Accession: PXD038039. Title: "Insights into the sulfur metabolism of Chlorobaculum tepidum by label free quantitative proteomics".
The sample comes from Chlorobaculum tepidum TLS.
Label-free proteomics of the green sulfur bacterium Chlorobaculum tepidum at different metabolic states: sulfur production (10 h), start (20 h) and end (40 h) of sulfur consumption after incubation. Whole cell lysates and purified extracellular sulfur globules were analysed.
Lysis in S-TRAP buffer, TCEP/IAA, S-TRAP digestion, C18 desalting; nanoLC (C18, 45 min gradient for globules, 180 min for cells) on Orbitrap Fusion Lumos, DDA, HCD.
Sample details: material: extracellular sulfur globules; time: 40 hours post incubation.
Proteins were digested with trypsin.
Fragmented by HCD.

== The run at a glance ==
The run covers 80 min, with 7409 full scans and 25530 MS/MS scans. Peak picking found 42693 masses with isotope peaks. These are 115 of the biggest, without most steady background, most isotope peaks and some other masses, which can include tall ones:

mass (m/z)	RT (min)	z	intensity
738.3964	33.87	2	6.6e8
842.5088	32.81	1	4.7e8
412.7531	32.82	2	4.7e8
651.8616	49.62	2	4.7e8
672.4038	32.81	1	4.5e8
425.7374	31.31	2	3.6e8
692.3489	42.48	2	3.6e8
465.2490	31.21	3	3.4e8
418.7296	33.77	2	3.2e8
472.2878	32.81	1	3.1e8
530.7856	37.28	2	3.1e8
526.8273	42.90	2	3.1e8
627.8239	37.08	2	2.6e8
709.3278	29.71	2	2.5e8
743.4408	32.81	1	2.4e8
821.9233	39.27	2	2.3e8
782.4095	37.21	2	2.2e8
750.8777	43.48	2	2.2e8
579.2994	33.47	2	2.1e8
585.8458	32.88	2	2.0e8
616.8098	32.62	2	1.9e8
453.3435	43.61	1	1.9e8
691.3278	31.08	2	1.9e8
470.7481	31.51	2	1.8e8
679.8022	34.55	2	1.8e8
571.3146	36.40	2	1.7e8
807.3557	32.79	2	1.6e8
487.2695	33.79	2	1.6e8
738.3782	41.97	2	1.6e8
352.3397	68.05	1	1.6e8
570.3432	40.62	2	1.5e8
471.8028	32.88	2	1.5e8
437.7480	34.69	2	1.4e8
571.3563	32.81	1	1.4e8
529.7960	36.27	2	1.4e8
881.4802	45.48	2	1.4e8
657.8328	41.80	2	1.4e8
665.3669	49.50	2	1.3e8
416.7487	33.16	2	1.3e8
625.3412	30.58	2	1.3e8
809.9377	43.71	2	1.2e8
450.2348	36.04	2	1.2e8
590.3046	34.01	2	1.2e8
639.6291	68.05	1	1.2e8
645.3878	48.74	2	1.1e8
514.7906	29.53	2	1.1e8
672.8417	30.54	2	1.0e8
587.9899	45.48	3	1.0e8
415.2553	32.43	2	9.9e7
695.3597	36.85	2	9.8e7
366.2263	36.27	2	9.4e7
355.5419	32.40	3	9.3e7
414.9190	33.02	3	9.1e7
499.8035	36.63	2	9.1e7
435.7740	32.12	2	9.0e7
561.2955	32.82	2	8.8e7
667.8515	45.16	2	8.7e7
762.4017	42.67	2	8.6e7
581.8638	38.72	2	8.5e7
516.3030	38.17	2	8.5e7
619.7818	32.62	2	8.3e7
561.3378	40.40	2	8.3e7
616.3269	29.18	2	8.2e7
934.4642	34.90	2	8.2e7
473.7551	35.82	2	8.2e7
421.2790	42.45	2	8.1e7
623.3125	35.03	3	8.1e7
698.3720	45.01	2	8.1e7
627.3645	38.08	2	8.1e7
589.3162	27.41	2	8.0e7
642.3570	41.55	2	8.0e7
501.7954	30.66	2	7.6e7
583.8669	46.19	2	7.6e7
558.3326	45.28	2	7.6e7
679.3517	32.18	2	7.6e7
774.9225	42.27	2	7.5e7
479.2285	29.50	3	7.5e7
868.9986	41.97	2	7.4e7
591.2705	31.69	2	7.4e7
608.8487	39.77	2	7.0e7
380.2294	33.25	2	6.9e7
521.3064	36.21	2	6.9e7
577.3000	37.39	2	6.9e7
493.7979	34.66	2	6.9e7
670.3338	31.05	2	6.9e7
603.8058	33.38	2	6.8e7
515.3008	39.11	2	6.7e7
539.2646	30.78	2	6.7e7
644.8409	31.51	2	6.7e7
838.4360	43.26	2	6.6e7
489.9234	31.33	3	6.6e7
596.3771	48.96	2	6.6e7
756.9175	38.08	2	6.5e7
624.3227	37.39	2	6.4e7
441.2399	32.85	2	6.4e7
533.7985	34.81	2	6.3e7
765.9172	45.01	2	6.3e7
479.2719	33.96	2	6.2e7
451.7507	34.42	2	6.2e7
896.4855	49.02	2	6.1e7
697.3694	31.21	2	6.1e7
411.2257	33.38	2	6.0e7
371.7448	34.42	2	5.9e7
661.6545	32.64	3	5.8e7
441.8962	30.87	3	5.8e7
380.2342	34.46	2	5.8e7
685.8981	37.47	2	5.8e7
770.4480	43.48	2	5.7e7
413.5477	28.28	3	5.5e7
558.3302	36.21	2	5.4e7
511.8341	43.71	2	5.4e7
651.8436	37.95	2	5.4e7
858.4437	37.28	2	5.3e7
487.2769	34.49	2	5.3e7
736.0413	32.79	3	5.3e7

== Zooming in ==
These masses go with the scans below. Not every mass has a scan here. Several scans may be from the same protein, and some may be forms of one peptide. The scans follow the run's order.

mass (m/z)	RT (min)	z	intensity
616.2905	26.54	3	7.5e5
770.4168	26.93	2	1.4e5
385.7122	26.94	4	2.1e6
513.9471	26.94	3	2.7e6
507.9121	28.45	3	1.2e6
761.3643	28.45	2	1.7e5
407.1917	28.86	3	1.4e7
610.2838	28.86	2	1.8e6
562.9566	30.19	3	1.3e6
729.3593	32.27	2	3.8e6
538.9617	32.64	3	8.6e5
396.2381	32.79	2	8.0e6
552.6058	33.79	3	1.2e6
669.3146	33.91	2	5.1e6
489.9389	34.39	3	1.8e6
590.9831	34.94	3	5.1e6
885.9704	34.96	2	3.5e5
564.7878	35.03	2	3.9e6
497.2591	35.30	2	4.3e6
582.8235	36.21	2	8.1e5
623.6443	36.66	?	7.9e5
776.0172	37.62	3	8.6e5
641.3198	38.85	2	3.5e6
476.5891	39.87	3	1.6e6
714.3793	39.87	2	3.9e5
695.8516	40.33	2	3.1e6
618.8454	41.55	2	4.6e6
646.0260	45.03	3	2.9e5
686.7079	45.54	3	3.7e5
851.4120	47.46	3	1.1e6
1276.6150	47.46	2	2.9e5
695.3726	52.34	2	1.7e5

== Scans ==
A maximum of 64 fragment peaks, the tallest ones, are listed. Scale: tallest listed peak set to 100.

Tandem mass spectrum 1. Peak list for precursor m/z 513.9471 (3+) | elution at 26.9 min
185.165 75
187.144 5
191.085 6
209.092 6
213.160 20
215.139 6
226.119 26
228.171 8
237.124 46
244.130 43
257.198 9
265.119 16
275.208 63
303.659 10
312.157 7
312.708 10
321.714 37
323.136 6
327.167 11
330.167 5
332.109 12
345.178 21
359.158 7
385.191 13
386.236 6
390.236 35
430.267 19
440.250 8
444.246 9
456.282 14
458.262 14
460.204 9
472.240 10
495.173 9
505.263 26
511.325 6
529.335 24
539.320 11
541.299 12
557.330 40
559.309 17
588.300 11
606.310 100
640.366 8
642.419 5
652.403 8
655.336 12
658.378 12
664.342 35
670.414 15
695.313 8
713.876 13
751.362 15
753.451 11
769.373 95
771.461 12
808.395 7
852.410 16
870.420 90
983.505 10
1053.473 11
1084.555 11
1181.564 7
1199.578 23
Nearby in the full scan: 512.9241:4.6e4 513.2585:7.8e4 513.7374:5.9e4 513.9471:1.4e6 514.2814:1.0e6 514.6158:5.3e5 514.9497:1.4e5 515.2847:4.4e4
Fragment assignments: y2 (275.208) | y3 (390.236) | y4 (505.263) | y5 (606.310) | y5++ (303.659) | y6 (769.373) | y6++ (385.191) | y7 (870.420) | y8 (983.505) | y9 (1084.555) | y10 (1199.578) | y11++ (664.342) | y12++ (713.876) | b2 (213.160) | b4 (456.282) | b5 (557.330) | b6 (670.414) | b7 (771.461) | b7++ (386.236) | y2-H2O (257.198) | y4-H2O++ (244.130) | y5-H2O (588.300) | y6-H2O (751.362) | y7-H2O (852.410) | y10-H2O (1181.564) | y11-H2O++ (655.336) | b5-H2O (539.320) | b6-H2O (652.403) | b7-H2O (753.451) | a2 (185.165) | a5 (529.335) | a6 (642.419) | int(TI-CO) (187.144) | int(TI) (215.139) | int(VK) (228.171) | int(TY-CO) (237.124) | int(TY) (265.119) | int(DTI-H2O) (312.157) | int(KDT-H2O) (327.167) | int(DTI) (330.167) | int(TDD) (332.109) | int(KDT) (345.178) | int(DDK) (359.158) | int(VKDT) (444.246) | int(KDTI) (458.262) | int(TDDK) (460.204) | int(YTDD) (495.173)
Rank 1: IVKDTITYTDDKK - 99%

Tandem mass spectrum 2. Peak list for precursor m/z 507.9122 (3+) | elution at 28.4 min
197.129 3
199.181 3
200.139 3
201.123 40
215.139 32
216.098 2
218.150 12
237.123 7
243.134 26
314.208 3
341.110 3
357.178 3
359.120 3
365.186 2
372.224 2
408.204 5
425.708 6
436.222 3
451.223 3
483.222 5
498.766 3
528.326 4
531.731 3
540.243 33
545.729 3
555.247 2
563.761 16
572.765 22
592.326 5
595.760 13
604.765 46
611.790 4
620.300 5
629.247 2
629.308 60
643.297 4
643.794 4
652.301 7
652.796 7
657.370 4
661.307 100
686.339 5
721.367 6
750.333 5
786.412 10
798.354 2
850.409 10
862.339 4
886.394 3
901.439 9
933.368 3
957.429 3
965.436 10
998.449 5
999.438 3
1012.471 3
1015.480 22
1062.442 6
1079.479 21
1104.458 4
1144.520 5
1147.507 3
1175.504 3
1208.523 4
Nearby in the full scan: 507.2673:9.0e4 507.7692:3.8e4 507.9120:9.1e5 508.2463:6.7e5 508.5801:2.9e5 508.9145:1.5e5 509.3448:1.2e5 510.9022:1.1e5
Fragment assignments: y2 (218.150) | y3 (365.186) | y4 (436.222) | y5 (592.326) | y6 (721.367) | y7 (850.409) | y7++ (425.708) | y8 (965.436) | y8++ (483.222) | y9 (1079.479) | y9++ (540.243) | y10 (1208.523) | y10++ (604.765) | y11++ (661.307) | b2 (201.123) | b3 (314.208) | b11++ (652.796) | y2-H2O (200.139) | y4-CH4SO (372.224) | y5-CH4SO (528.326) | y6-CH4SO (657.370) | y7-CH4SO (786.412) | y8-CH4SO (901.439) | y8-CH4SO++ (451.223) | y9-CH4SO (1015.480) | y9-NH3++ (531.731) | y10-CH4SO (1144.520) | y10-CH4SO++ (572.765) | y10-H2O++ (595.760) | y11-CH4SO++ (629.308) | y11-H2O++ (652.301) | b11-H2O++ (643.794) | int(LE-CO) (215.139) | int(LE) (243.134) | int(END-H2O) (341.110) | int(LEN) (357.178) | int(END) (359.120)
Rank 1: SILENDEERAM(+15.99)AK - 99%

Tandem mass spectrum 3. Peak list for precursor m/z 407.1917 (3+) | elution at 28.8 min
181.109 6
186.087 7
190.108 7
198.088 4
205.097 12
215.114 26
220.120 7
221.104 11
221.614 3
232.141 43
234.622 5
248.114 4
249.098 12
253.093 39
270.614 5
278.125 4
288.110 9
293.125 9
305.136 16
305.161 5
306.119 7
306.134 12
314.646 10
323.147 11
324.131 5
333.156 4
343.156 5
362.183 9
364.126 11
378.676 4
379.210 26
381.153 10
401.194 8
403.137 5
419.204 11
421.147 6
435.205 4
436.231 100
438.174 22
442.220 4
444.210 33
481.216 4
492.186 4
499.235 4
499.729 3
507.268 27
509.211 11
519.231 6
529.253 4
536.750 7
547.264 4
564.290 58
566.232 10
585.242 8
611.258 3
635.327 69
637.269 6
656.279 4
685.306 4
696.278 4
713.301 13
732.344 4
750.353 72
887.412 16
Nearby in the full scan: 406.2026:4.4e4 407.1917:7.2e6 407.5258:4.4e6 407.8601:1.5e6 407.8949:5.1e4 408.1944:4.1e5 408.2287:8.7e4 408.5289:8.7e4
Fragment assignments: y2 (232.141) | y3 (379.210) | y3++ (190.108) | y4 (436.231) | y5 (507.268) | y6 (564.290) | y7 (635.327) | y8 (750.353) | y9 (887.412) | y9++ (444.210) | y11++ (536.750) | b2 (205.097) | b3 (333.156) | b5 (585.242) | b5++ (293.125) | b6 (656.279) | b7 (713.301) | y2-NH3 (215.114) | y3-NH3 (362.183) | y4-NH3 (419.204) | y6-NH3 (547.264) | y8-H2O (732.344) | y9-H2O++ (435.205) | y10-H2O++ (499.235) | y10-NH3++ (499.729) | b7-NH3 (696.278) | a3 (305.161) | a7 (685.306) | int(GQ) (186.087) | int(HD) (253.093) | int(GQH) (323.147) | int(HDA) (324.131) | int(QHD) (381.153) | int(GQHD) (438.174)
Rank 1: FGQHDAGAGFGR - 99%

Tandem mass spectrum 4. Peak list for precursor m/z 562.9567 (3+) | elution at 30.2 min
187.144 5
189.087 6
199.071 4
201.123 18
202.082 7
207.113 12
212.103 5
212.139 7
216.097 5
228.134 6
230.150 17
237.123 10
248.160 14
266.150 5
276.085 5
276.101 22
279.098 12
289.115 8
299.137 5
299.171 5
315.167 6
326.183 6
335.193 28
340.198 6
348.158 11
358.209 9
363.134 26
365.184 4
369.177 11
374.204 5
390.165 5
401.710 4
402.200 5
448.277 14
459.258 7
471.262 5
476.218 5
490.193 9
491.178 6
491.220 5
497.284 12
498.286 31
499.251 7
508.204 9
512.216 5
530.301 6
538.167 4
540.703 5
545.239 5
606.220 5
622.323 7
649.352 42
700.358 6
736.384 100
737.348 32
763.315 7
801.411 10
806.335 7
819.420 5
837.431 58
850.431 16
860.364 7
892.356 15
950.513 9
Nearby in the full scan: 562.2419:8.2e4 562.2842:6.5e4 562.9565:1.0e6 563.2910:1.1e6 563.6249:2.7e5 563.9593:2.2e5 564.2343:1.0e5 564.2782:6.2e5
Fragment assignments: y2 (248.160) | y3 (335.193) | y4 (448.277) | y6 (649.352) | y7 (736.384) | y8 (837.431) | y9 (950.513) | b2 (230.150) | b3 (358.209) | b4 (459.258) | b5 (622.323) | b6 (737.348) | b6++ (369.177) | b7 (850.431) | y8-H2O (819.420) | b2-H2O (212.139) | b3-H2O (340.198) | int(TS) (189.087) | int(LS) (201.123) | int(SN) (202.082) | int(NL) (228.134) | int(YD) (279.098) | int(SSN) (289.115) | int(SNL) (315.167) | int(TSSN) (390.165) | int(SSNL) (402.200) | int(QTYD) (508.204)
Rank 1: TKQTYDLTSSNLSTK - 99%

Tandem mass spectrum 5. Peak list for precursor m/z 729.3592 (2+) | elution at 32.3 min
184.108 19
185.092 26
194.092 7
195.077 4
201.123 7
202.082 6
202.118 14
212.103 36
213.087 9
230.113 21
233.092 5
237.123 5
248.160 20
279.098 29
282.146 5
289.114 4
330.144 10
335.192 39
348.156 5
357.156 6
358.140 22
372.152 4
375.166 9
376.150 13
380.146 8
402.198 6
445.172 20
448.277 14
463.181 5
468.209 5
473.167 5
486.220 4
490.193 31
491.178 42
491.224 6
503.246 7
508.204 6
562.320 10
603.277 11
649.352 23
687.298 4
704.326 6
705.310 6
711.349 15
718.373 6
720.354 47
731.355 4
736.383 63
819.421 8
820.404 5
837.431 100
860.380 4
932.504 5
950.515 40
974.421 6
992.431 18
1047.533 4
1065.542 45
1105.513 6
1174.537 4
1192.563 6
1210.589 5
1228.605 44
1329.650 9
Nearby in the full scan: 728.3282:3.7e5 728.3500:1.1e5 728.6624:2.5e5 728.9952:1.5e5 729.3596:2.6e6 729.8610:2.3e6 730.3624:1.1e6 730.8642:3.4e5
Against scan 4, this peptide measures about 229.14 Da lighter. Shared peaks include scan 4's y2, y3, y4, y6, y7, y8 and y9. Shifted by that mass: scan 4's b4 to 230.113 (b2 here), b6 to 508.204 (b4 here).
Fragment assignments: y2 (248.160) | y3 (335.192) | y4 (448.277) | y5 (562.320) | y6 (649.352) | y7 (736.383) | y8 (837.431) | y9 (950.515) | y10 (1065.542) | y11 (1228.605) | y12 (1329.650) | b2 (230.113) | b4 (508.204) | y7-H2O (718.373) | y8-H2O (819.421) | y8-NH3 (820.404) | y9-H2O (932.504) | y10-H2O (1047.533) | y11-H2O (1210.589) | b2-H2O (212.103) | b2-NH3 (213.087) | b3-H2O (375.166) | b3-NH3 (376.150) | b4-H2O (490.193) | b4-NH3 (491.178) | b5-H2O (603.277) | b6-H2O (704.326) | b6-NH3 (705.310) | b9-H2O (992.431) | b10-H2O (1105.513) | a2 (202.118) | parent-H2O++ (720.354) | int(LS) (201.123) | int(SN) (202.082) | int(YD) (279.098) | int(SSN) (289.114) | int(TYD) (380.146) | int(SSNL) (402.198)
Rank 1: QTYDLTSSNLSTK - 99%

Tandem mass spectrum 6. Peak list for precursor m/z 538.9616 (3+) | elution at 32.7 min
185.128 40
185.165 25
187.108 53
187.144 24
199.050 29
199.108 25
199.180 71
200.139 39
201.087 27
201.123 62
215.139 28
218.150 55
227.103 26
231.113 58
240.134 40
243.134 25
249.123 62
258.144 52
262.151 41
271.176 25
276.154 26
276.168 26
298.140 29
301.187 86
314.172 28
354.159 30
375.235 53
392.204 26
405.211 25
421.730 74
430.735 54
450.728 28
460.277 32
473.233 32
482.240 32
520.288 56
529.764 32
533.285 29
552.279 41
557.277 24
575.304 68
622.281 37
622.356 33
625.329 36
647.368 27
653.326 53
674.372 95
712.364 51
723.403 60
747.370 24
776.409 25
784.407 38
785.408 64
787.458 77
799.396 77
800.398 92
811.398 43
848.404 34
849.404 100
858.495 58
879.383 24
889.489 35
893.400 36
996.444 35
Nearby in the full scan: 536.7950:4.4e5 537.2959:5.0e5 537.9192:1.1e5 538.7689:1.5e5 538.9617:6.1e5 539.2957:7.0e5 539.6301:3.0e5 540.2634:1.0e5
Fragment assignments: y2 (276.154) | y4 (460.277) | y5 (575.304) | y6 (674.372) | y7 (787.458) | y8 (858.495) | b2 (258.144) | b2-H2O (240.134) | b7-NH3 (811.398) | parent-NH3+++ (533.285)
Rank 1: KEKDQQALVDLAEK - 99%
Probable co-eluting peptide: QFSSSYLSR, charge 2, m/z 537.76; its peaks: y2 (262.151) | y3 (375.235) | y5 (625.329) | y6 (712.364) | y7 (799.396)

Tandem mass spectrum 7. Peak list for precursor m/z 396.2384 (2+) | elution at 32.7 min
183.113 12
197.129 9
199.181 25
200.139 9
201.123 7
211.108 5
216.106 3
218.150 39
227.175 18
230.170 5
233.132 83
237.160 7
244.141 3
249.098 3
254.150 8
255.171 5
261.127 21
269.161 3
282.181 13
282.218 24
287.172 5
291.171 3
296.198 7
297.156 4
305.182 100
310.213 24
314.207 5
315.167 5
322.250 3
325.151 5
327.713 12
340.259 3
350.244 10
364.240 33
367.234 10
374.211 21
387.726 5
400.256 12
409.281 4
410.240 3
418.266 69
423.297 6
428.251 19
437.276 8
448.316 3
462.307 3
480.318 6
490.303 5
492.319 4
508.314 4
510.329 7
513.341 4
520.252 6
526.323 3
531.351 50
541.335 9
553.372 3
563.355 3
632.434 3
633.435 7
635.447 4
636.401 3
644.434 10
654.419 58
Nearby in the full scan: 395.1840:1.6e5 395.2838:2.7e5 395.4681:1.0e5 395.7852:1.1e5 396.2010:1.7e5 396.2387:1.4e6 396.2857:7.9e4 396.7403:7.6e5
Fragment assignments: y2 (218.150) | y3 (305.182) | y4 (418.266) | y5 (531.351) | y6 (644.434) | b2 (261.127) | b3 (374.211) | y2-H2O (200.139) | y2-NH3 (201.123) | y3-H2O (287.172) | y4-H2O (400.256) | y5-H2O (513.341) | y6-NH3++ (314.207) | b2-CH4SO (197.129) | b3-CH4SO (310.213) | b4-CH4SO (423.297) | b5-CH4SO (510.329) | a2 (233.132) | parent-CH4SO++ (364.240) | parent-NH3++ (387.726) | int(LI-CO) (199.181) | int(LI) (227.175) | int(LII) (340.259)
Rank 1: M(+15.99)LIISAK - 99%

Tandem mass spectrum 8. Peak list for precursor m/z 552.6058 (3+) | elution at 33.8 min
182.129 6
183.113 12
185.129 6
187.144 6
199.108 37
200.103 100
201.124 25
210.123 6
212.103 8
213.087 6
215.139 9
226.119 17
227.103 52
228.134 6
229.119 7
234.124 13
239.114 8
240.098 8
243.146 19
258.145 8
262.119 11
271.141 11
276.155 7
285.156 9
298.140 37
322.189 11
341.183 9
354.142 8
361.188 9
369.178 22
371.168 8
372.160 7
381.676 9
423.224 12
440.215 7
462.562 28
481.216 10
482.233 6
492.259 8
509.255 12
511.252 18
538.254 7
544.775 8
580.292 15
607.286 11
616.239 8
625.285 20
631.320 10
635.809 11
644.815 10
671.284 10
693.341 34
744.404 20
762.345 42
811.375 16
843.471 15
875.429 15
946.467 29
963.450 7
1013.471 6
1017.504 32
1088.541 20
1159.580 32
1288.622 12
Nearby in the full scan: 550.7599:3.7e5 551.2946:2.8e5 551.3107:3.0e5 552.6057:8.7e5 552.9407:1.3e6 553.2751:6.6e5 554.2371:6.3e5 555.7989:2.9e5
Fragment assignments: y2 (276.155) | y3 (423.224) | y4 (538.254) | y5 (625.285) | y6 (762.345) | y6++ (381.676) | y7 (875.429) | y8 (946.467) | y9 (1017.504) | y9++ (509.255) | y10 (1088.541) | y10++ (544.775) | y11 (1159.580) | y11++ (580.292) | y12 (1288.622) | y12++ (644.815) | y13++ (693.341) | b3 (200.103) | b4 (271.141) | y2-H2O (258.145) | y12-H2O++ (635.809) | a4 (243.146) | int(AI) (185.129) | int(PE-CO) (199.108) | int(PE) (227.103) | int(AAAA) (285.156) | int(APE) (298.140) | int(AIH) (322.189) | int(AAPE) (369.178) | int(PEAAA) (440.215) | int(PEAAAA) (511.252)
Rank 1: GAAAPEAAAAIHSDFEK - 99%

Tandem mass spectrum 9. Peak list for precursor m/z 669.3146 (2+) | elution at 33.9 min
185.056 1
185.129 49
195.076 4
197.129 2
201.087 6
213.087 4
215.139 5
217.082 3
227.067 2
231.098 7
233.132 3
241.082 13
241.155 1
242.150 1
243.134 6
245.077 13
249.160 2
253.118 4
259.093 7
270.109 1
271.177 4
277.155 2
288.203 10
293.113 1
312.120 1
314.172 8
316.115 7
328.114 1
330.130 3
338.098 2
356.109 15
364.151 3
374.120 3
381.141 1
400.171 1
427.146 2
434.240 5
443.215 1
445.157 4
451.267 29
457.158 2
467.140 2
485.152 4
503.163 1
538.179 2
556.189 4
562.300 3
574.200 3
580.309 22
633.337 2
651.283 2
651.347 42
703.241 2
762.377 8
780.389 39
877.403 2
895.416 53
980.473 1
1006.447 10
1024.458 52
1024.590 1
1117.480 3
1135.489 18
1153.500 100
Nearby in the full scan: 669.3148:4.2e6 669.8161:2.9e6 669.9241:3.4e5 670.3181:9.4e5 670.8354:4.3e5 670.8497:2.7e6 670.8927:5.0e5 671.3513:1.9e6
Fragment assignments: y2 (288.203) | y3 (451.267) | y4 (580.309) | y5 (651.347) | y6 (780.389) | y7 (895.416) | y8 (1024.458) | y9 (1153.500) | b2 (185.129) | b3 (314.172) | b4 (443.215) | y2-NH3 (271.177) | y3-NH3 (434.240) | y4-H2O (562.300) | y5-H2O (633.337) | y6-H2O (762.377) | y7-H2O (877.403) | y8-H2O (1006.447) | y9-H2O (1135.489) | int(EA) (201.087) | int(IE-CO) (215.139) | int(ED-CO) (217.082) | int(ED-H2O) (227.067) | int(EE-CO) (231.098) | int(EE-H2O) (241.082) | int(IE) (243.134) | int(ED) (245.077) | int(YL-CO) (249.160) | int(EE) (259.093) | int(YL) (277.155) | int(EY) (293.113) | int(EAE-H2O) (312.120) | int(DEA) (316.115) | int(EAE) (330.130) | int(EED-H2O) (356.109) | int(AEY) (364.151) | int(EED) (374.120) | int(EDEA) (445.157) | int(EEDE) (503.163)
Rank 1: AIEEDEAEYLR - 99%

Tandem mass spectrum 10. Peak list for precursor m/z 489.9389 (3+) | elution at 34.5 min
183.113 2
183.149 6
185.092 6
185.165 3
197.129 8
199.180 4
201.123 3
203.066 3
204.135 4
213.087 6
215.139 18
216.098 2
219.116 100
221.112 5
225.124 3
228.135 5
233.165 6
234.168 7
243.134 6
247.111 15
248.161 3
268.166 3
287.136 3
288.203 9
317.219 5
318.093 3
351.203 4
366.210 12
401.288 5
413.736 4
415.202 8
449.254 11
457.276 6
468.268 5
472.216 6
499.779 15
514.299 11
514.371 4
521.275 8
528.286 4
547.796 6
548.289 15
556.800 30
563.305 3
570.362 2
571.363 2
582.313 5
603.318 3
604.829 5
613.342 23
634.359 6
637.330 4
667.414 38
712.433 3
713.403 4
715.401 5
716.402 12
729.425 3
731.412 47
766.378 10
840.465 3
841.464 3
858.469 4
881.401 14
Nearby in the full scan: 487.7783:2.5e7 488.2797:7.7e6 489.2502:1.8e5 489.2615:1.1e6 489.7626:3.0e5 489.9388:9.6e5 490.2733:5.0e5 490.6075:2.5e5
Fragment assignments: y7++ (413.736) | y8++ (449.254) | y9++ (499.779) | y10++ (556.800) | y11++ (613.342) | b2 (243.134) | y4-NH3 (468.268) | y5-NH3 (582.313) | y10-H2O++ (547.796) | y10-NH3++ (548.289) | y11-NH3++ (604.829) | b2-H2O (225.124) | a2 (215.139) | int(NTA) (287.136)
Rank 1: ELLNTANLNPGRR - 99%
Probable co-eluting peptide: M(+15.99)VPLGM(+15.99)LGK, charge 2, m/z 489.26; its peaks: y2 (204.135) | b2 (247.111) | y3 (317.219) | y5 (521.275) | y6 (634.359) | y7 (731.412)

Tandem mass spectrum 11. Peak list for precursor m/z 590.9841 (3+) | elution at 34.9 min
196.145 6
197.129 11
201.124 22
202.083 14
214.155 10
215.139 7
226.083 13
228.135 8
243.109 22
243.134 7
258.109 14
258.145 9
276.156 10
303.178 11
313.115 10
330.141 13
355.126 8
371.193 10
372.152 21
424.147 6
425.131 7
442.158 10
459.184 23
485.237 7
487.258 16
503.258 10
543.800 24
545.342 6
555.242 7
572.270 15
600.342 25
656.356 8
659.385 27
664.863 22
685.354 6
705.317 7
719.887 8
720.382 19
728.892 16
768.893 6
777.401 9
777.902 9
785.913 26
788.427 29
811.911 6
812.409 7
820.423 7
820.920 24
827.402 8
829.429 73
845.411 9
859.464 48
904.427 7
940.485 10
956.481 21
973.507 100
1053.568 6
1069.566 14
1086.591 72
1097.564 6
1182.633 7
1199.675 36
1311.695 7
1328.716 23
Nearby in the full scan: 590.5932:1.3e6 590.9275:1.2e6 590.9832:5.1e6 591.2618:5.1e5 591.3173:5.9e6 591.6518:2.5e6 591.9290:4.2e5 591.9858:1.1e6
Fragment assignments: y2 (276.156) | y4 (545.342) | y5 (659.385) | y6 (788.427) | y7 (859.464) | y8 (973.507) | y8++ (487.258) | y9 (1086.591) | y9++ (543.800) | y10 (1199.675) | y10++ (600.342) | y11 (1328.716) | y11++ (664.863) | y12++ (728.892) | y13++ (785.913) | y14++ (829.429) | b2 (201.124) | b5 (572.270) | b6 (685.354) | y2-H2O (258.145) | y8-NH3 (956.481) | y9-NH3 (1069.566) | y11-NH3 (1311.695) | y12-H2O++ (719.887) | y12-NH3++ (720.382) | y13-NH3++ (777.401) | y14-H2O++ (820.423) | y14-NH3++ (820.920) | b5-NH3 (555.242) | int(SN) (202.083) | int(EL-CO) (215.139) | int(LN) (228.135) | int(NQ) (243.109) | int(EL) (243.134) | int(QE) (258.109) | int(SNQ) (330.141) | int(QEL) (371.193) | int(NQE) (372.152) | int(SNQE) (459.184) | int(NQEL) (485.237) | y13-NH3++ 13C (777.902)
Rank 1: ISNQELLNAENRIEK - 99%

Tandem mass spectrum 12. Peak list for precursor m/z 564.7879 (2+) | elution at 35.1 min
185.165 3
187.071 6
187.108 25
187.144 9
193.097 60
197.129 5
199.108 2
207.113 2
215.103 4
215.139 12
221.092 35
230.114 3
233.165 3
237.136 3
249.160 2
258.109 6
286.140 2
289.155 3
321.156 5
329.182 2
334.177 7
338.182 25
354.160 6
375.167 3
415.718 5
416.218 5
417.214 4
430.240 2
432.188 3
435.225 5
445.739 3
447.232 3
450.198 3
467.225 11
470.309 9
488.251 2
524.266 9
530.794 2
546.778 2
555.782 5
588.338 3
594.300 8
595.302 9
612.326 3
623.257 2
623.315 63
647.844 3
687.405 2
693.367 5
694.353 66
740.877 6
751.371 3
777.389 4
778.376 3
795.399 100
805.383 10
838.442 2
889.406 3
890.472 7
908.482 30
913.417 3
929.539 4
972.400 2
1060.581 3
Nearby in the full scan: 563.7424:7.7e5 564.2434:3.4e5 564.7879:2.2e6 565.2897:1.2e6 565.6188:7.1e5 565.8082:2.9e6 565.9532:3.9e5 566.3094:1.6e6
Fragment assignments: y2 (338.182) | y3 (467.225) | y5 (623.315) | y6 (694.353) | y7 (795.399) | y8 (908.482) | b2 (221.092) | b3 (334.177) | b4 (435.225) | y2-NH3 (321.156) | y3-NH3 (450.198) | y7-H2O (777.389) | y7-NH3 (778.376) | y8-H2O (890.472) | y8-H2O++ (445.739) | b4-H2O (417.214) | b5-H2O (488.251) | a2 (193.097) | parent-H2O++ (555.782) | int(LT-CO) (187.144) | int(LT-H2O) (197.129) | int(LT) (215.139) | int(TAG) (230.114) | int(GVE) (286.140) | int(TAGV) (329.182)
Rank 1: GYLTAGVEYR - 99%
Probable co-eluting peptide: DVDAAYMNKVELQAK, charge 3, m/z 565.62; its peaks: b2 (215.103) | y5 (588.338) | y6 (687.405) | y8 (929.539) | y9 (1060.581)

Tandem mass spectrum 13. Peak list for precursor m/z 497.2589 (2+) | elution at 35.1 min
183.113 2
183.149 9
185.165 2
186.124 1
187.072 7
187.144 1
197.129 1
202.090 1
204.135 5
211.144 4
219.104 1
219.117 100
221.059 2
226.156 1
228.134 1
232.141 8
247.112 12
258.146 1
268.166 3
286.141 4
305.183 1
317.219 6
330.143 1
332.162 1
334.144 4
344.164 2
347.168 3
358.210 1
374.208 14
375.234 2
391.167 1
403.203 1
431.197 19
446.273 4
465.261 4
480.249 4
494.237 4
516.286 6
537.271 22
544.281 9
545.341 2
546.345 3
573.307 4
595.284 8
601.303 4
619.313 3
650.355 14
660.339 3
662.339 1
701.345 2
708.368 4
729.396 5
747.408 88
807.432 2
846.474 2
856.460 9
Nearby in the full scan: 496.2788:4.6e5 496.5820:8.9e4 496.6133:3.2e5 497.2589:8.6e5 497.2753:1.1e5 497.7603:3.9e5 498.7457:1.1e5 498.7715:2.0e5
Fragment assignments: y2 (204.135) | y3 (317.219) | y4 (480.249) | y5 (537.271) | y6 (650.355) | y7 (747.408) | y7++ (374.208) | y8 (846.474) | b2 (247.112) | b3 (344.164) | y2-H2O (186.124) | b2-CH4SO (183.113) | a2 (219.117) | parent-CH4SO++ (465.261) | int(PL-CO) (183.149) | int(VP) (197.129) | int(PL) (211.144) | int(GM(+31.99)) (221.059) | int(PLG) (268.166) | int(LGM(+31.99)) (334.144) | int(GM(+31.99)LG) (391.167) | int(PLGM(+31.99)) (431.197) | int(PLGM(+31.99)L) (544.281) | int(PLGM(+31.99)LG) (601.303)
Rank 1: M(+15.99)VPLGM(+31.99)LGK - 90%

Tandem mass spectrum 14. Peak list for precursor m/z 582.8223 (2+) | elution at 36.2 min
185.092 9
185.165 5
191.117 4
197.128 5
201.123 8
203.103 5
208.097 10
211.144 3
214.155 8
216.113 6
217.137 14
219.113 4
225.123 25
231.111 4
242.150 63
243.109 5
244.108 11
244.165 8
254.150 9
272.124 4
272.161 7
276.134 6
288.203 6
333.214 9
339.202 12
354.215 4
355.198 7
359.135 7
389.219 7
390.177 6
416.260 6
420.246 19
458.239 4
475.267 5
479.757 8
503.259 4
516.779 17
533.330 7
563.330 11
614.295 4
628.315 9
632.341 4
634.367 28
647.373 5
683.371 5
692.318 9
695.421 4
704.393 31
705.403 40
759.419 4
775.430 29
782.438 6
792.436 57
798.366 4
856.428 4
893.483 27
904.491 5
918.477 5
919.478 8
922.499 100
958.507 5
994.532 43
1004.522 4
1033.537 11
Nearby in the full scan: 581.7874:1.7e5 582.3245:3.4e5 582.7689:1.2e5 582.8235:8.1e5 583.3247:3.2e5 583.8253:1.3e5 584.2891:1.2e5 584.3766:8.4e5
Fragment assignments: y3 (333.214) | y4 (420.246) | y5 (533.330) | y6 (647.373) | y7 (704.393) | y8 (775.430) | y9 (922.499) | b2 (242.150) | b3 (389.219) | b9 (918.477) | y9-H2O (904.491) | y10-NH3 (1033.537) | y10-H2O++ (516.779) | b2-NH3 (225.123) | b6-NH3 (614.295) | a2 (214.155) | int(FA-CO) (191.117) | int(IS) (201.123) | int(FA) (219.113) | int(AGN) (243.109) | int(QF) (276.134) | int(FAGN) (390.177) | b9 13C (919.478)
Rank 1: LQFAGNISSVK via the M+1 peak - 90%

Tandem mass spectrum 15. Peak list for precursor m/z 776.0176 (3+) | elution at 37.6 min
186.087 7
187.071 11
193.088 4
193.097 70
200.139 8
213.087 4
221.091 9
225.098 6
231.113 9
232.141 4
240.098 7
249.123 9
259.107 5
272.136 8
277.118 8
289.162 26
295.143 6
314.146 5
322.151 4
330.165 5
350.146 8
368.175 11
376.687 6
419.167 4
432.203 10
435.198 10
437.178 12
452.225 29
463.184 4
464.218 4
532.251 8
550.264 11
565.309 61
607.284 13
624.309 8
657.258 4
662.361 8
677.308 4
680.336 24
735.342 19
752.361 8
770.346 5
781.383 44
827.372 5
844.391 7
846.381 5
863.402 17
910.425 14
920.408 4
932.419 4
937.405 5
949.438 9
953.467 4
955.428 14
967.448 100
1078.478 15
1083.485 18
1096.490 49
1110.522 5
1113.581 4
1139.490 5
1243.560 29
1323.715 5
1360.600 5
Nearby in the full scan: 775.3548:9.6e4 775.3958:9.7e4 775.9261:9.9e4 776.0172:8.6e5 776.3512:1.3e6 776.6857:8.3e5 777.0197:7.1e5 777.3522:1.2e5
Fragment assignments: y2 (232.141) | y3 (289.162) | y4 (452.225) | y5 (565.309) | y6 (680.336) | y7 (781.383) | y8 (910.425) | y9 (967.448) | y10 (1096.490) | y11 (1243.560) | b2 (221.091) | b6 (657.258) | b7 (770.346) | b8 (827.372) | b9 (955.428) | b10 (1083.485) | y3-NH3 (272.136) | y4-NH3 (435.198) | y9-H2O (949.438) | y10-H2O (1078.478) | y12-H2O++ (677.308) | a2 (193.097) | int(GQ) (186.087) | int(EG) (187.071) | int(PD) (213.087) | int(HS) (225.098) | int(FE-CO) (249.123) | int(FE-H2O) (259.107) | int(FE) (277.118) | int(GQQ) (314.146) | int(TDL) (330.165) | int(PDH) (350.146) | int(PDHS) (437.178) | int(FEGE) (463.184) | int(PDHSL) (550.264) | int(PDHSLG) (607.284)
Rank 1: GYPDHSLGQQFEGETDLYGGR - 99%

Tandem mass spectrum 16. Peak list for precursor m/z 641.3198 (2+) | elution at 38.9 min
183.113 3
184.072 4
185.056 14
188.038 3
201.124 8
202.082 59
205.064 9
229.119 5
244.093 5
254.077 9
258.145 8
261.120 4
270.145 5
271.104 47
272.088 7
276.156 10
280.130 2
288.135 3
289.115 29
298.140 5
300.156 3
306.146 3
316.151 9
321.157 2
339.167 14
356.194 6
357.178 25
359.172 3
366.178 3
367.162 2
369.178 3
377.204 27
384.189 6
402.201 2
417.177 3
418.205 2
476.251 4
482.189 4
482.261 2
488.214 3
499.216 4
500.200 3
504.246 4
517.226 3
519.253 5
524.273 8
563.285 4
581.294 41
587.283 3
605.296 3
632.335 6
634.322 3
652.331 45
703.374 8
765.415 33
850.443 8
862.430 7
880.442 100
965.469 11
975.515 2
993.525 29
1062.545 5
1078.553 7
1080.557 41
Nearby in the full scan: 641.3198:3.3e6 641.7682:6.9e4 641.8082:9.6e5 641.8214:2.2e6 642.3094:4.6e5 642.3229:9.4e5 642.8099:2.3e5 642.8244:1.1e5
Fragment assignments: y2 (276.156) | y3 (377.204) | y4 (524.273) | y5 (581.294) | y6 (652.331) | y7 (765.415) | y8 (880.442) | y9 (993.525) | y10 (1080.557) | b2 (202.082) | b3 (289.115) | b4 (402.201) | b5 (517.226) | y2-H2O (258.145) | y5-H2O (563.285) | y6-H2O (634.322) | y8-H2O (862.430) | y9-H2O (975.515) | y10-H2O (1062.545) | b2-H2O (184.072) | b2-NH3 (185.056) | b3-H2O (271.104) | b3-NH3 (272.088) | b4-H2O (384.189) | b5-H2O (499.216) | b5-NH3 (500.200) | a3 (261.120) | int(SI-H2O) (183.113) | int(SI) (201.124) | int(ID) (229.119) | int(GFT-H2O) (288.135) | int(SID-H2O) (298.140) | int(DLA) (300.156) | int(GFT) (306.146) | int(SID) (316.151) | int(DLAG) (357.178)
Rank 1: SNSIDLAGFTEK - 99%

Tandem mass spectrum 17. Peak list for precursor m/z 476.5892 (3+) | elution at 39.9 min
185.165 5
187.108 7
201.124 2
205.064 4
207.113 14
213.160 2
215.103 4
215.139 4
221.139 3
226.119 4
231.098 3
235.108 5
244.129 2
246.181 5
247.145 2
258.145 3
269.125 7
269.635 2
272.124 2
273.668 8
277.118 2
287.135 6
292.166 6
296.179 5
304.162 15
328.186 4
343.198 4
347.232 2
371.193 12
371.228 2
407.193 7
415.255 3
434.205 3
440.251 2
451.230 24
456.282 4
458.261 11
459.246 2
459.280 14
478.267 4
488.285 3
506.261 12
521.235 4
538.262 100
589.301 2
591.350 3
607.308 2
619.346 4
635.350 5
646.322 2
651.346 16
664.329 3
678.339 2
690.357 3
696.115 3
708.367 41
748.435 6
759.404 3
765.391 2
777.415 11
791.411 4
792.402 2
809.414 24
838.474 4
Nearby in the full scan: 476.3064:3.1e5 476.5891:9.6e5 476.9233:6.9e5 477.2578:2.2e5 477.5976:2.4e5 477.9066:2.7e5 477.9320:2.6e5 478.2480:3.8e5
Fragment assignments: y2 (304.162) | y3 (451.230) | y3++ (226.119) | y4 (538.262) | y4++ (269.635) | y5 (651.346) | y6 (708.367) | y7 (809.414) | b2 (292.166) | b3 (407.193) | b4 (506.261) | b5 (619.346) | b7 (777.415) | y2-NH3 (287.135) | y3-NH3 (434.205) | y4-NH3 (521.235) | y6-H2O (690.357) | y7-H2O (791.411) | b7-H2O (759.404) | a4 (478.267) | a5 (591.350) | int(VI-CO) (185.165) | int(DV-CO) (187.108) | int(LS) (201.124) | int(SF-CO) (207.113) | int(VI) (213.160) | int(DV) (215.103) | int(IT) (215.139) | int(SF) (235.108) | int(KD) (244.129) | int(GLS) (258.145) | int(FE) (277.118) | int(DVI) (328.186) | int(KDV) (343.198) | int(VITG) (371.228) | int(KDVI) (456.282)
Rank 1: YKDVITGLSFER - 99%

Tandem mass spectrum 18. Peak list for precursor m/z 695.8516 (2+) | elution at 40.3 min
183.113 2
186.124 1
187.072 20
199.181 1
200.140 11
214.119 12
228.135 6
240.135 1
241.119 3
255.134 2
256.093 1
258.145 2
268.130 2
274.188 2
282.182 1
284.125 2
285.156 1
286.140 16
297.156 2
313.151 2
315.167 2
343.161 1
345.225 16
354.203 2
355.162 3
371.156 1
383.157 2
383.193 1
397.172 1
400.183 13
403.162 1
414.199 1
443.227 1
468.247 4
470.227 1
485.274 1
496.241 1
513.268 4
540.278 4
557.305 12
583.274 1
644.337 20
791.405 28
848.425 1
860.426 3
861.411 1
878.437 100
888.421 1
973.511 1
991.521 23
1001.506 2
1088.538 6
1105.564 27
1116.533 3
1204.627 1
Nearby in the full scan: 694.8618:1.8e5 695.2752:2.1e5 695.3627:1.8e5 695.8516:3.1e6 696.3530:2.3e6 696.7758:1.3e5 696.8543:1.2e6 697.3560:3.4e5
Fragment assignments: y2 (274.188) | y3 (345.225) | y5 (557.305) | y6 (644.337) | y7 (791.405) | y8 (878.437) | y9 (991.521) | y10 (1105.564) | y11 (1204.627) | b2 (187.072) | b3 (286.140) | b4 (400.183) | b5 (513.268) | y4-NH3 (443.227) | y5-NH3 (540.278) | y8-H2O (860.426) | y8-NH3 (861.411) | y9-H2O (973.511) | y10-NH3 (1088.538) | b3-H2O (268.130) | b4-NH3 (383.157) | b5-NH3 (496.241) | b6-NH3 (583.274) | a3 (258.145) | a5 (485.274) | int(VN-CO) (186.124) | int(NI-CO) (200.140) | int(VN) (214.119) | int(NI) (228.135) | int(PDA) (284.125) | int(AVN) (285.156) | int(NIS-H2O) (297.156) | int(NIS) (315.167) | int(SPDA) (371.156) | int(PDAV) (383.193)
Rank 1: DAVNISFSPDAVR - 99%

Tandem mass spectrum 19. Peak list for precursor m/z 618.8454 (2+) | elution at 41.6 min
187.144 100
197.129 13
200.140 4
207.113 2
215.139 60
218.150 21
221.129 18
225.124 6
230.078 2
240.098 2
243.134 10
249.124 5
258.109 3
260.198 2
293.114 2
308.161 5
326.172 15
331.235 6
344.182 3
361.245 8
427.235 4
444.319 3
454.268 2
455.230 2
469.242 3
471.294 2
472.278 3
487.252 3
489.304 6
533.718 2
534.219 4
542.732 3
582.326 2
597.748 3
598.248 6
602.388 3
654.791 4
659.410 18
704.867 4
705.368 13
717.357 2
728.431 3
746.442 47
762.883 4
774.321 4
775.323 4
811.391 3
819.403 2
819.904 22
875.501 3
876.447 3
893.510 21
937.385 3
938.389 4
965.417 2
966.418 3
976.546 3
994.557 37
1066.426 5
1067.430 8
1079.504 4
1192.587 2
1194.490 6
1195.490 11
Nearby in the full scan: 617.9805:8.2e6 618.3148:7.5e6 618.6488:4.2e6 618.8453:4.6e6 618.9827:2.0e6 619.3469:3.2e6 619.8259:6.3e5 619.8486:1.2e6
Fragment assignments: y2 (260.198) | y3 (361.245) | y4 (489.304) | y5 (602.388) | y6 (659.410) | y7 (746.442) | y8 (893.510) | y9 (994.557) | b2 (243.134) | b3 (344.182) | b8 (876.447) | y4-H2O (471.294) | y4-NH3 (472.278) | y7-H2O (728.431) | y8-H2O (875.501) | y9-H2O (976.546) | b2-H2O (225.124) | b3-H2O (326.172) | a2 (215.139) | int(TF-CO) (221.129) | int(TF) (249.124)
Rank 1: EITFSGLQTIK - 99%

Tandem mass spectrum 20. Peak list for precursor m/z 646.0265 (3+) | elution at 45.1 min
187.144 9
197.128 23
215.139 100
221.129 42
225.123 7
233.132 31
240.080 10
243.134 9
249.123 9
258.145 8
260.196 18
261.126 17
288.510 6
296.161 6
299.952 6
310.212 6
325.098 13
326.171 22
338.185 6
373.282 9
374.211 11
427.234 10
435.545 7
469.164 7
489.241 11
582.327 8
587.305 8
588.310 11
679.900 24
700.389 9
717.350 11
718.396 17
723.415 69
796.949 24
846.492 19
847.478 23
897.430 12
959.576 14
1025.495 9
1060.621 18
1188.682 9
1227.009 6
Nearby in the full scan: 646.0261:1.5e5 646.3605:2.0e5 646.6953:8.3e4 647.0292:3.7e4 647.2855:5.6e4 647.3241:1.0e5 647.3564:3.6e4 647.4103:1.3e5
Against scan 19, this peptide measures about 699.38 Da heavier. The peaks in common include that scan's b2 and y2. Moved by the same mass: scan 19's y3 to 1060.621 (y9 here), y4 to 1188.682 (y10 here).
Fragment assignments: y2 (260.196) | y3 (373.282) | y3++ (187.144) | y6 (718.396) | y7 (846.492) | y8 (959.576) | y9 (1060.621) | y10 (1188.682) | y12++ (679.900) | y13++ (723.415) | y14++ (796.949) | y15++ (847.478) | b2 (243.134) | y6-H2O (700.389) | b2-H2O (225.123) | b3-H2O (326.171) | a2 (215.139) | int(TF-CO) (221.129) | int(TF) (249.123) | int(KE) (258.145)
Rank 1: EITFSGLQTIKESELLK - 99%

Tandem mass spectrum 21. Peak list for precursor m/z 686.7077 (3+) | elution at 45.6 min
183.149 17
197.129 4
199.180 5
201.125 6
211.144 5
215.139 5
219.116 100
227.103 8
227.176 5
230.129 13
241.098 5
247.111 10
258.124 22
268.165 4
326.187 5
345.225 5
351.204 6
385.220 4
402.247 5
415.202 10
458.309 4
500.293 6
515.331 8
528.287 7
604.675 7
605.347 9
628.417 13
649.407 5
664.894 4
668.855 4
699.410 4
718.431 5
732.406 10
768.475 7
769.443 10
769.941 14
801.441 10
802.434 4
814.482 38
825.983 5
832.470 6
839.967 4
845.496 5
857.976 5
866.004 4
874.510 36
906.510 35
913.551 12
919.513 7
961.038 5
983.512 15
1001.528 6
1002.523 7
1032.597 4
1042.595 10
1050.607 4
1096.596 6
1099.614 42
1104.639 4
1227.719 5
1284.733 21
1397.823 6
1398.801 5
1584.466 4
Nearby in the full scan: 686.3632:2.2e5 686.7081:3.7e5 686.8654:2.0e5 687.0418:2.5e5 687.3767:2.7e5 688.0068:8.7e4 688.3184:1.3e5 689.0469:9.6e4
Fragment assignments: y3 (402.247) | y4 (515.331) | y5 (628.417) | y7 (814.482) | y8 (913.551) | y9 (1042.595) | y10 (1099.614) | y11 (1227.719) | y12 (1284.733) | y13 (1397.823) | y13++ (699.410) | y15++ (801.441) | y16++ (857.976) | y17++ (906.510) | y17+++ (604.675) | b2 (247.111) | y3-NH3 (385.220) | y11-H2O++ (605.347) | y15-CH4SO++ (769.443) | y16-CH4SO++ (825.983) | y17-CH4SO++ (874.510) | a2 (219.116) | int(PL-CO) (183.149) | int(VP) (197.129) | int(II-CO) (199.180) | int(PL) (211.144) | int(II) (227.176) | int(PLG) (268.165) | int(PLGM(+15.99)) (415.202) | int(PLGM(+15.99)L) (528.287) | y15-CH4SO++ 13C (769.941)
Rank 1: M(+15.99)VPLGM(+15.99)LGKGEVGEIINLR - 99%

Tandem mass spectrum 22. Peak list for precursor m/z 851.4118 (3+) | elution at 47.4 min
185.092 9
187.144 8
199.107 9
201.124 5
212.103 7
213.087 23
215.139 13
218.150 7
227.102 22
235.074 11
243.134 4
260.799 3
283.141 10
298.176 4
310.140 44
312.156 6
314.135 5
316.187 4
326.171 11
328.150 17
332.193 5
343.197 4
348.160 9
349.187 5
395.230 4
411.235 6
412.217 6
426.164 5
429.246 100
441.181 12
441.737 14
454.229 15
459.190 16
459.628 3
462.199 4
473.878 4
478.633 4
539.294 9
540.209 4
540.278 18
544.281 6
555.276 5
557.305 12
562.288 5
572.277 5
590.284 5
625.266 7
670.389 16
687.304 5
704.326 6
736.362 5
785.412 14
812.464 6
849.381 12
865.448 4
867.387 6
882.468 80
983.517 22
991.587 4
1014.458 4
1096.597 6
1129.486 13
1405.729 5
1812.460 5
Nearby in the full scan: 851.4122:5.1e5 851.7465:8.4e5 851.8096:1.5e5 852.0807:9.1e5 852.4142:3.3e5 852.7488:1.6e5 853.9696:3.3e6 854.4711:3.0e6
Fragment assignments: y2 (218.150) | y3 (332.193) | y4 (429.246) | y5 (557.305) | y6 (670.389) | y7 (785.412) | y8 (882.468) | y8++ (441.737) | y9 (983.517) | y10 (1096.597) | b2 (243.134) | b5 (590.284) | b6 (704.326) | b7 (867.387) | b8 (1014.458) | b9 (1129.486) | y2-NH3 (201.124) | y4-H2O (411.235) | y4-NH3 (412.217) | y5-NH3 (540.278) | y8-NH3 (865.448) | y13-H2O (1405.729) | b3-H2O (312.156) | b4-H2O (459.190) | b5-H2O (572.277) | b6-NH3 (687.304) | b7-H2O (849.381) | a2 (215.139) | a5 (562.288) | int(DP-CO) (185.092) | int(TP) (199.107) | int(PN) (212.103) | int(DP) (213.087) | int(PE) (227.102) | int(SM(+15.99)) (235.074) | int(PNA) (283.141) | int(TLT-H2O) (298.176) | int(PET-H2O) (310.140) | int(TPD) (314.135) | int(TLT) (316.187) | int(PDI) (326.171) | int(PET) (328.150) | int(LSM(+15.99)) (348.160) | int(YFD) (426.164) | int(PDIQ) (454.229) | int(SM(+15.99)LN) (462.199) | int(NYFD) (540.209)
Rank 1: ELSM(+15.99)LNYFDPETLTPDIQPNAK - 99%

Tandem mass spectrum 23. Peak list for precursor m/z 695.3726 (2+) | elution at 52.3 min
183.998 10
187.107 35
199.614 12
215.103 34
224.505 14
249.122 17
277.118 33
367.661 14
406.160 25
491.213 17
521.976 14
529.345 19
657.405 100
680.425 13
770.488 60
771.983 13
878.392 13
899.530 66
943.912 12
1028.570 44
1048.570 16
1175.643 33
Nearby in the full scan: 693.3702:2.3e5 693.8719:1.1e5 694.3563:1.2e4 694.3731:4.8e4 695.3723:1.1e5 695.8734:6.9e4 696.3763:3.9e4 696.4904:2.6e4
Fragment assignments: y5 (529.345) | y7 (657.405) | y8 (770.488) | y9 (899.530) | y10 (1028.570) | y11 (1175.643) | b2 (215.103) | b4 (491.213) | a2 (187.107) | int(FE-CO) (249.122) | int(FE) (277.118) | int(FEE) (406.160)
Rank 1: DVFEELGAAVLAR - 99%

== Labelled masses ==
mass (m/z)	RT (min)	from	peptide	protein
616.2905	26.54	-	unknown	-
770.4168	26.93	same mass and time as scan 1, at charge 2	IVKDTITYTDDKK	Outer membrane protein assembly factor BamA (Q8KFQ6)
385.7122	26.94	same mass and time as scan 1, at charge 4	IVKDTITYTDDKK	Outer membrane protein assembly factor BamA (Q8KFQ6)
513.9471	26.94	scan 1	IVKDTITYTDDKK	Outer membrane protein assembly factor BamA (Q8KFQ6)
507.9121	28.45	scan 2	SILENDEERAM(+15.99)AK	ychF
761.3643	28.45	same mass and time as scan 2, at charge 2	SILENDEERAM(+15.99)AK	ychF
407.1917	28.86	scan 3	FGQHDAGAGFGR	Ferrous iron transporter FeoA-like domain-containing protein (Q8KBP1)
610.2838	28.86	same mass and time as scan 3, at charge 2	FGQHDAGAGFGR	Ferrous iron transporter FeoA-like domain-containing protein (Q8KBP1)
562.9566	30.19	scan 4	TKQTYDLTSSNLSTK	Outer membrane protein assembly factor BamA (Q8KFQ6)
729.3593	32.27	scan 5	QTYDLTSSNLSTK	Outer membrane protein assembly factor BamA (Q8KFQ6)
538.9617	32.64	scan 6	KEKDQQALVDLAEK	ychF
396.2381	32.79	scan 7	M(+15.99)LIISAK	ychF
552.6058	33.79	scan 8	GAAAPEAAAAIHSDFEK	ychF
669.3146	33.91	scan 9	AIEEDEAEYLR	hdrA-2
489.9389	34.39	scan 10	ELLNTANLNPGRR	Outer membrane protein assembly factor BamA (Q8KFQ6)
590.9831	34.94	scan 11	ISNQELLNAENRIEK	Outer membrane protein assembly factor BamA (Q8KFQ6)
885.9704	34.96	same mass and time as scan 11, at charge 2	ISNQELLNAENRIEK	Outer membrane protein assembly factor BamA (Q8KFQ6)
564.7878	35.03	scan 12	GYLTAGVEYR	Outer membrane protein assembly factor BamA (Q8KFQ6)
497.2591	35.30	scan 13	M(+15.99)VPLGM(+31.99)LGK	Ferrous iron transporter FeoA-like domain-containing protein (Q8KBP1)
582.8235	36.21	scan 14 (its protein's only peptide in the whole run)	LQFAGNISSVK via the M+1 peak	chorismate mutase (Q8KAD9) (rests on one peptide)
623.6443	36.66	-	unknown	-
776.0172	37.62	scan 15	GYPDHSLGQQFEGETDLYGGR	Outer membrane protein assembly factor BamA (Q8KFQ6)
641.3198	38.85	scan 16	SNSIDLAGFTEK	hdrA-2
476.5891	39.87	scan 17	YKDVITGLSFER	hdrA-2
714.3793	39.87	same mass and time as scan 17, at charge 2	YKDVITGLSFER	hdrA-2
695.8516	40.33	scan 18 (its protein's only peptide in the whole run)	DAVNISFSPDAVR	Uncharacterized protein (Q8KE98) (rests on one peptide)
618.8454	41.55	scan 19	EITFSGLQTIK	Outer membrane protein assembly factor BamA (Q8KFQ6)
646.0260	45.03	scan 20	EITFSGLQTIKESELLK	Outer membrane protein assembly factor BamA (Q8KFQ6)
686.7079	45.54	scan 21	M(+15.99)VPLGM(+15.99)LGKGEVGEIINLR	Ferrous iron transporter FeoA-like domain-containing protein (Q8KBP1)
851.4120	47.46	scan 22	ELSM(+15.99)LNYFDPETLTPDIQPNAK	Outer membrane protein assembly factor BamA (Q8KFQ6)
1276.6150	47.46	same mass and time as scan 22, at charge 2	ELSM(+15.99)LNYFDPETLTPDIQPNAK	Outer membrane protein assembly factor BamA (Q8KFQ6)
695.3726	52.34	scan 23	DVFEELGAAVLAR	Uncharacterized protein (Q8KAK9)

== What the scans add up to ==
- Scans 1, 4, 5, 10, 11, 12, 15, 19, 20 and 22: 10 peptides of Outer membrane protein assembly factor BamA (CT0266, Q8KFQ6). These scans cover residues 61-77, 149-176, 182-191, 278-290, 433-454, 554-568 and 721-741 of its 836 residues.
- Scans 2, 6, 7 and 8: 4 peptides of Ribosome-binding ATPase YchF (ychF, Q8KFN7). These scans cover residues 153-166, 179-191, 233-239 and 298-314 of its 363 residues.
- Scans 3, 13 and 21: 3 peptides of Ferrous iron transporter FeoA-like domain-containing protein (CT1744, Q8KBP1). These scans cover residues 1-31 of its 93 residues.
- Scans 9, 16 and 17: 3 peptides of Heterodisulfide reductase, subunit A (hdrA-2, Q8KD11). These scans cover residues 361-372, 459-469 and 648-659 of its 668 residues.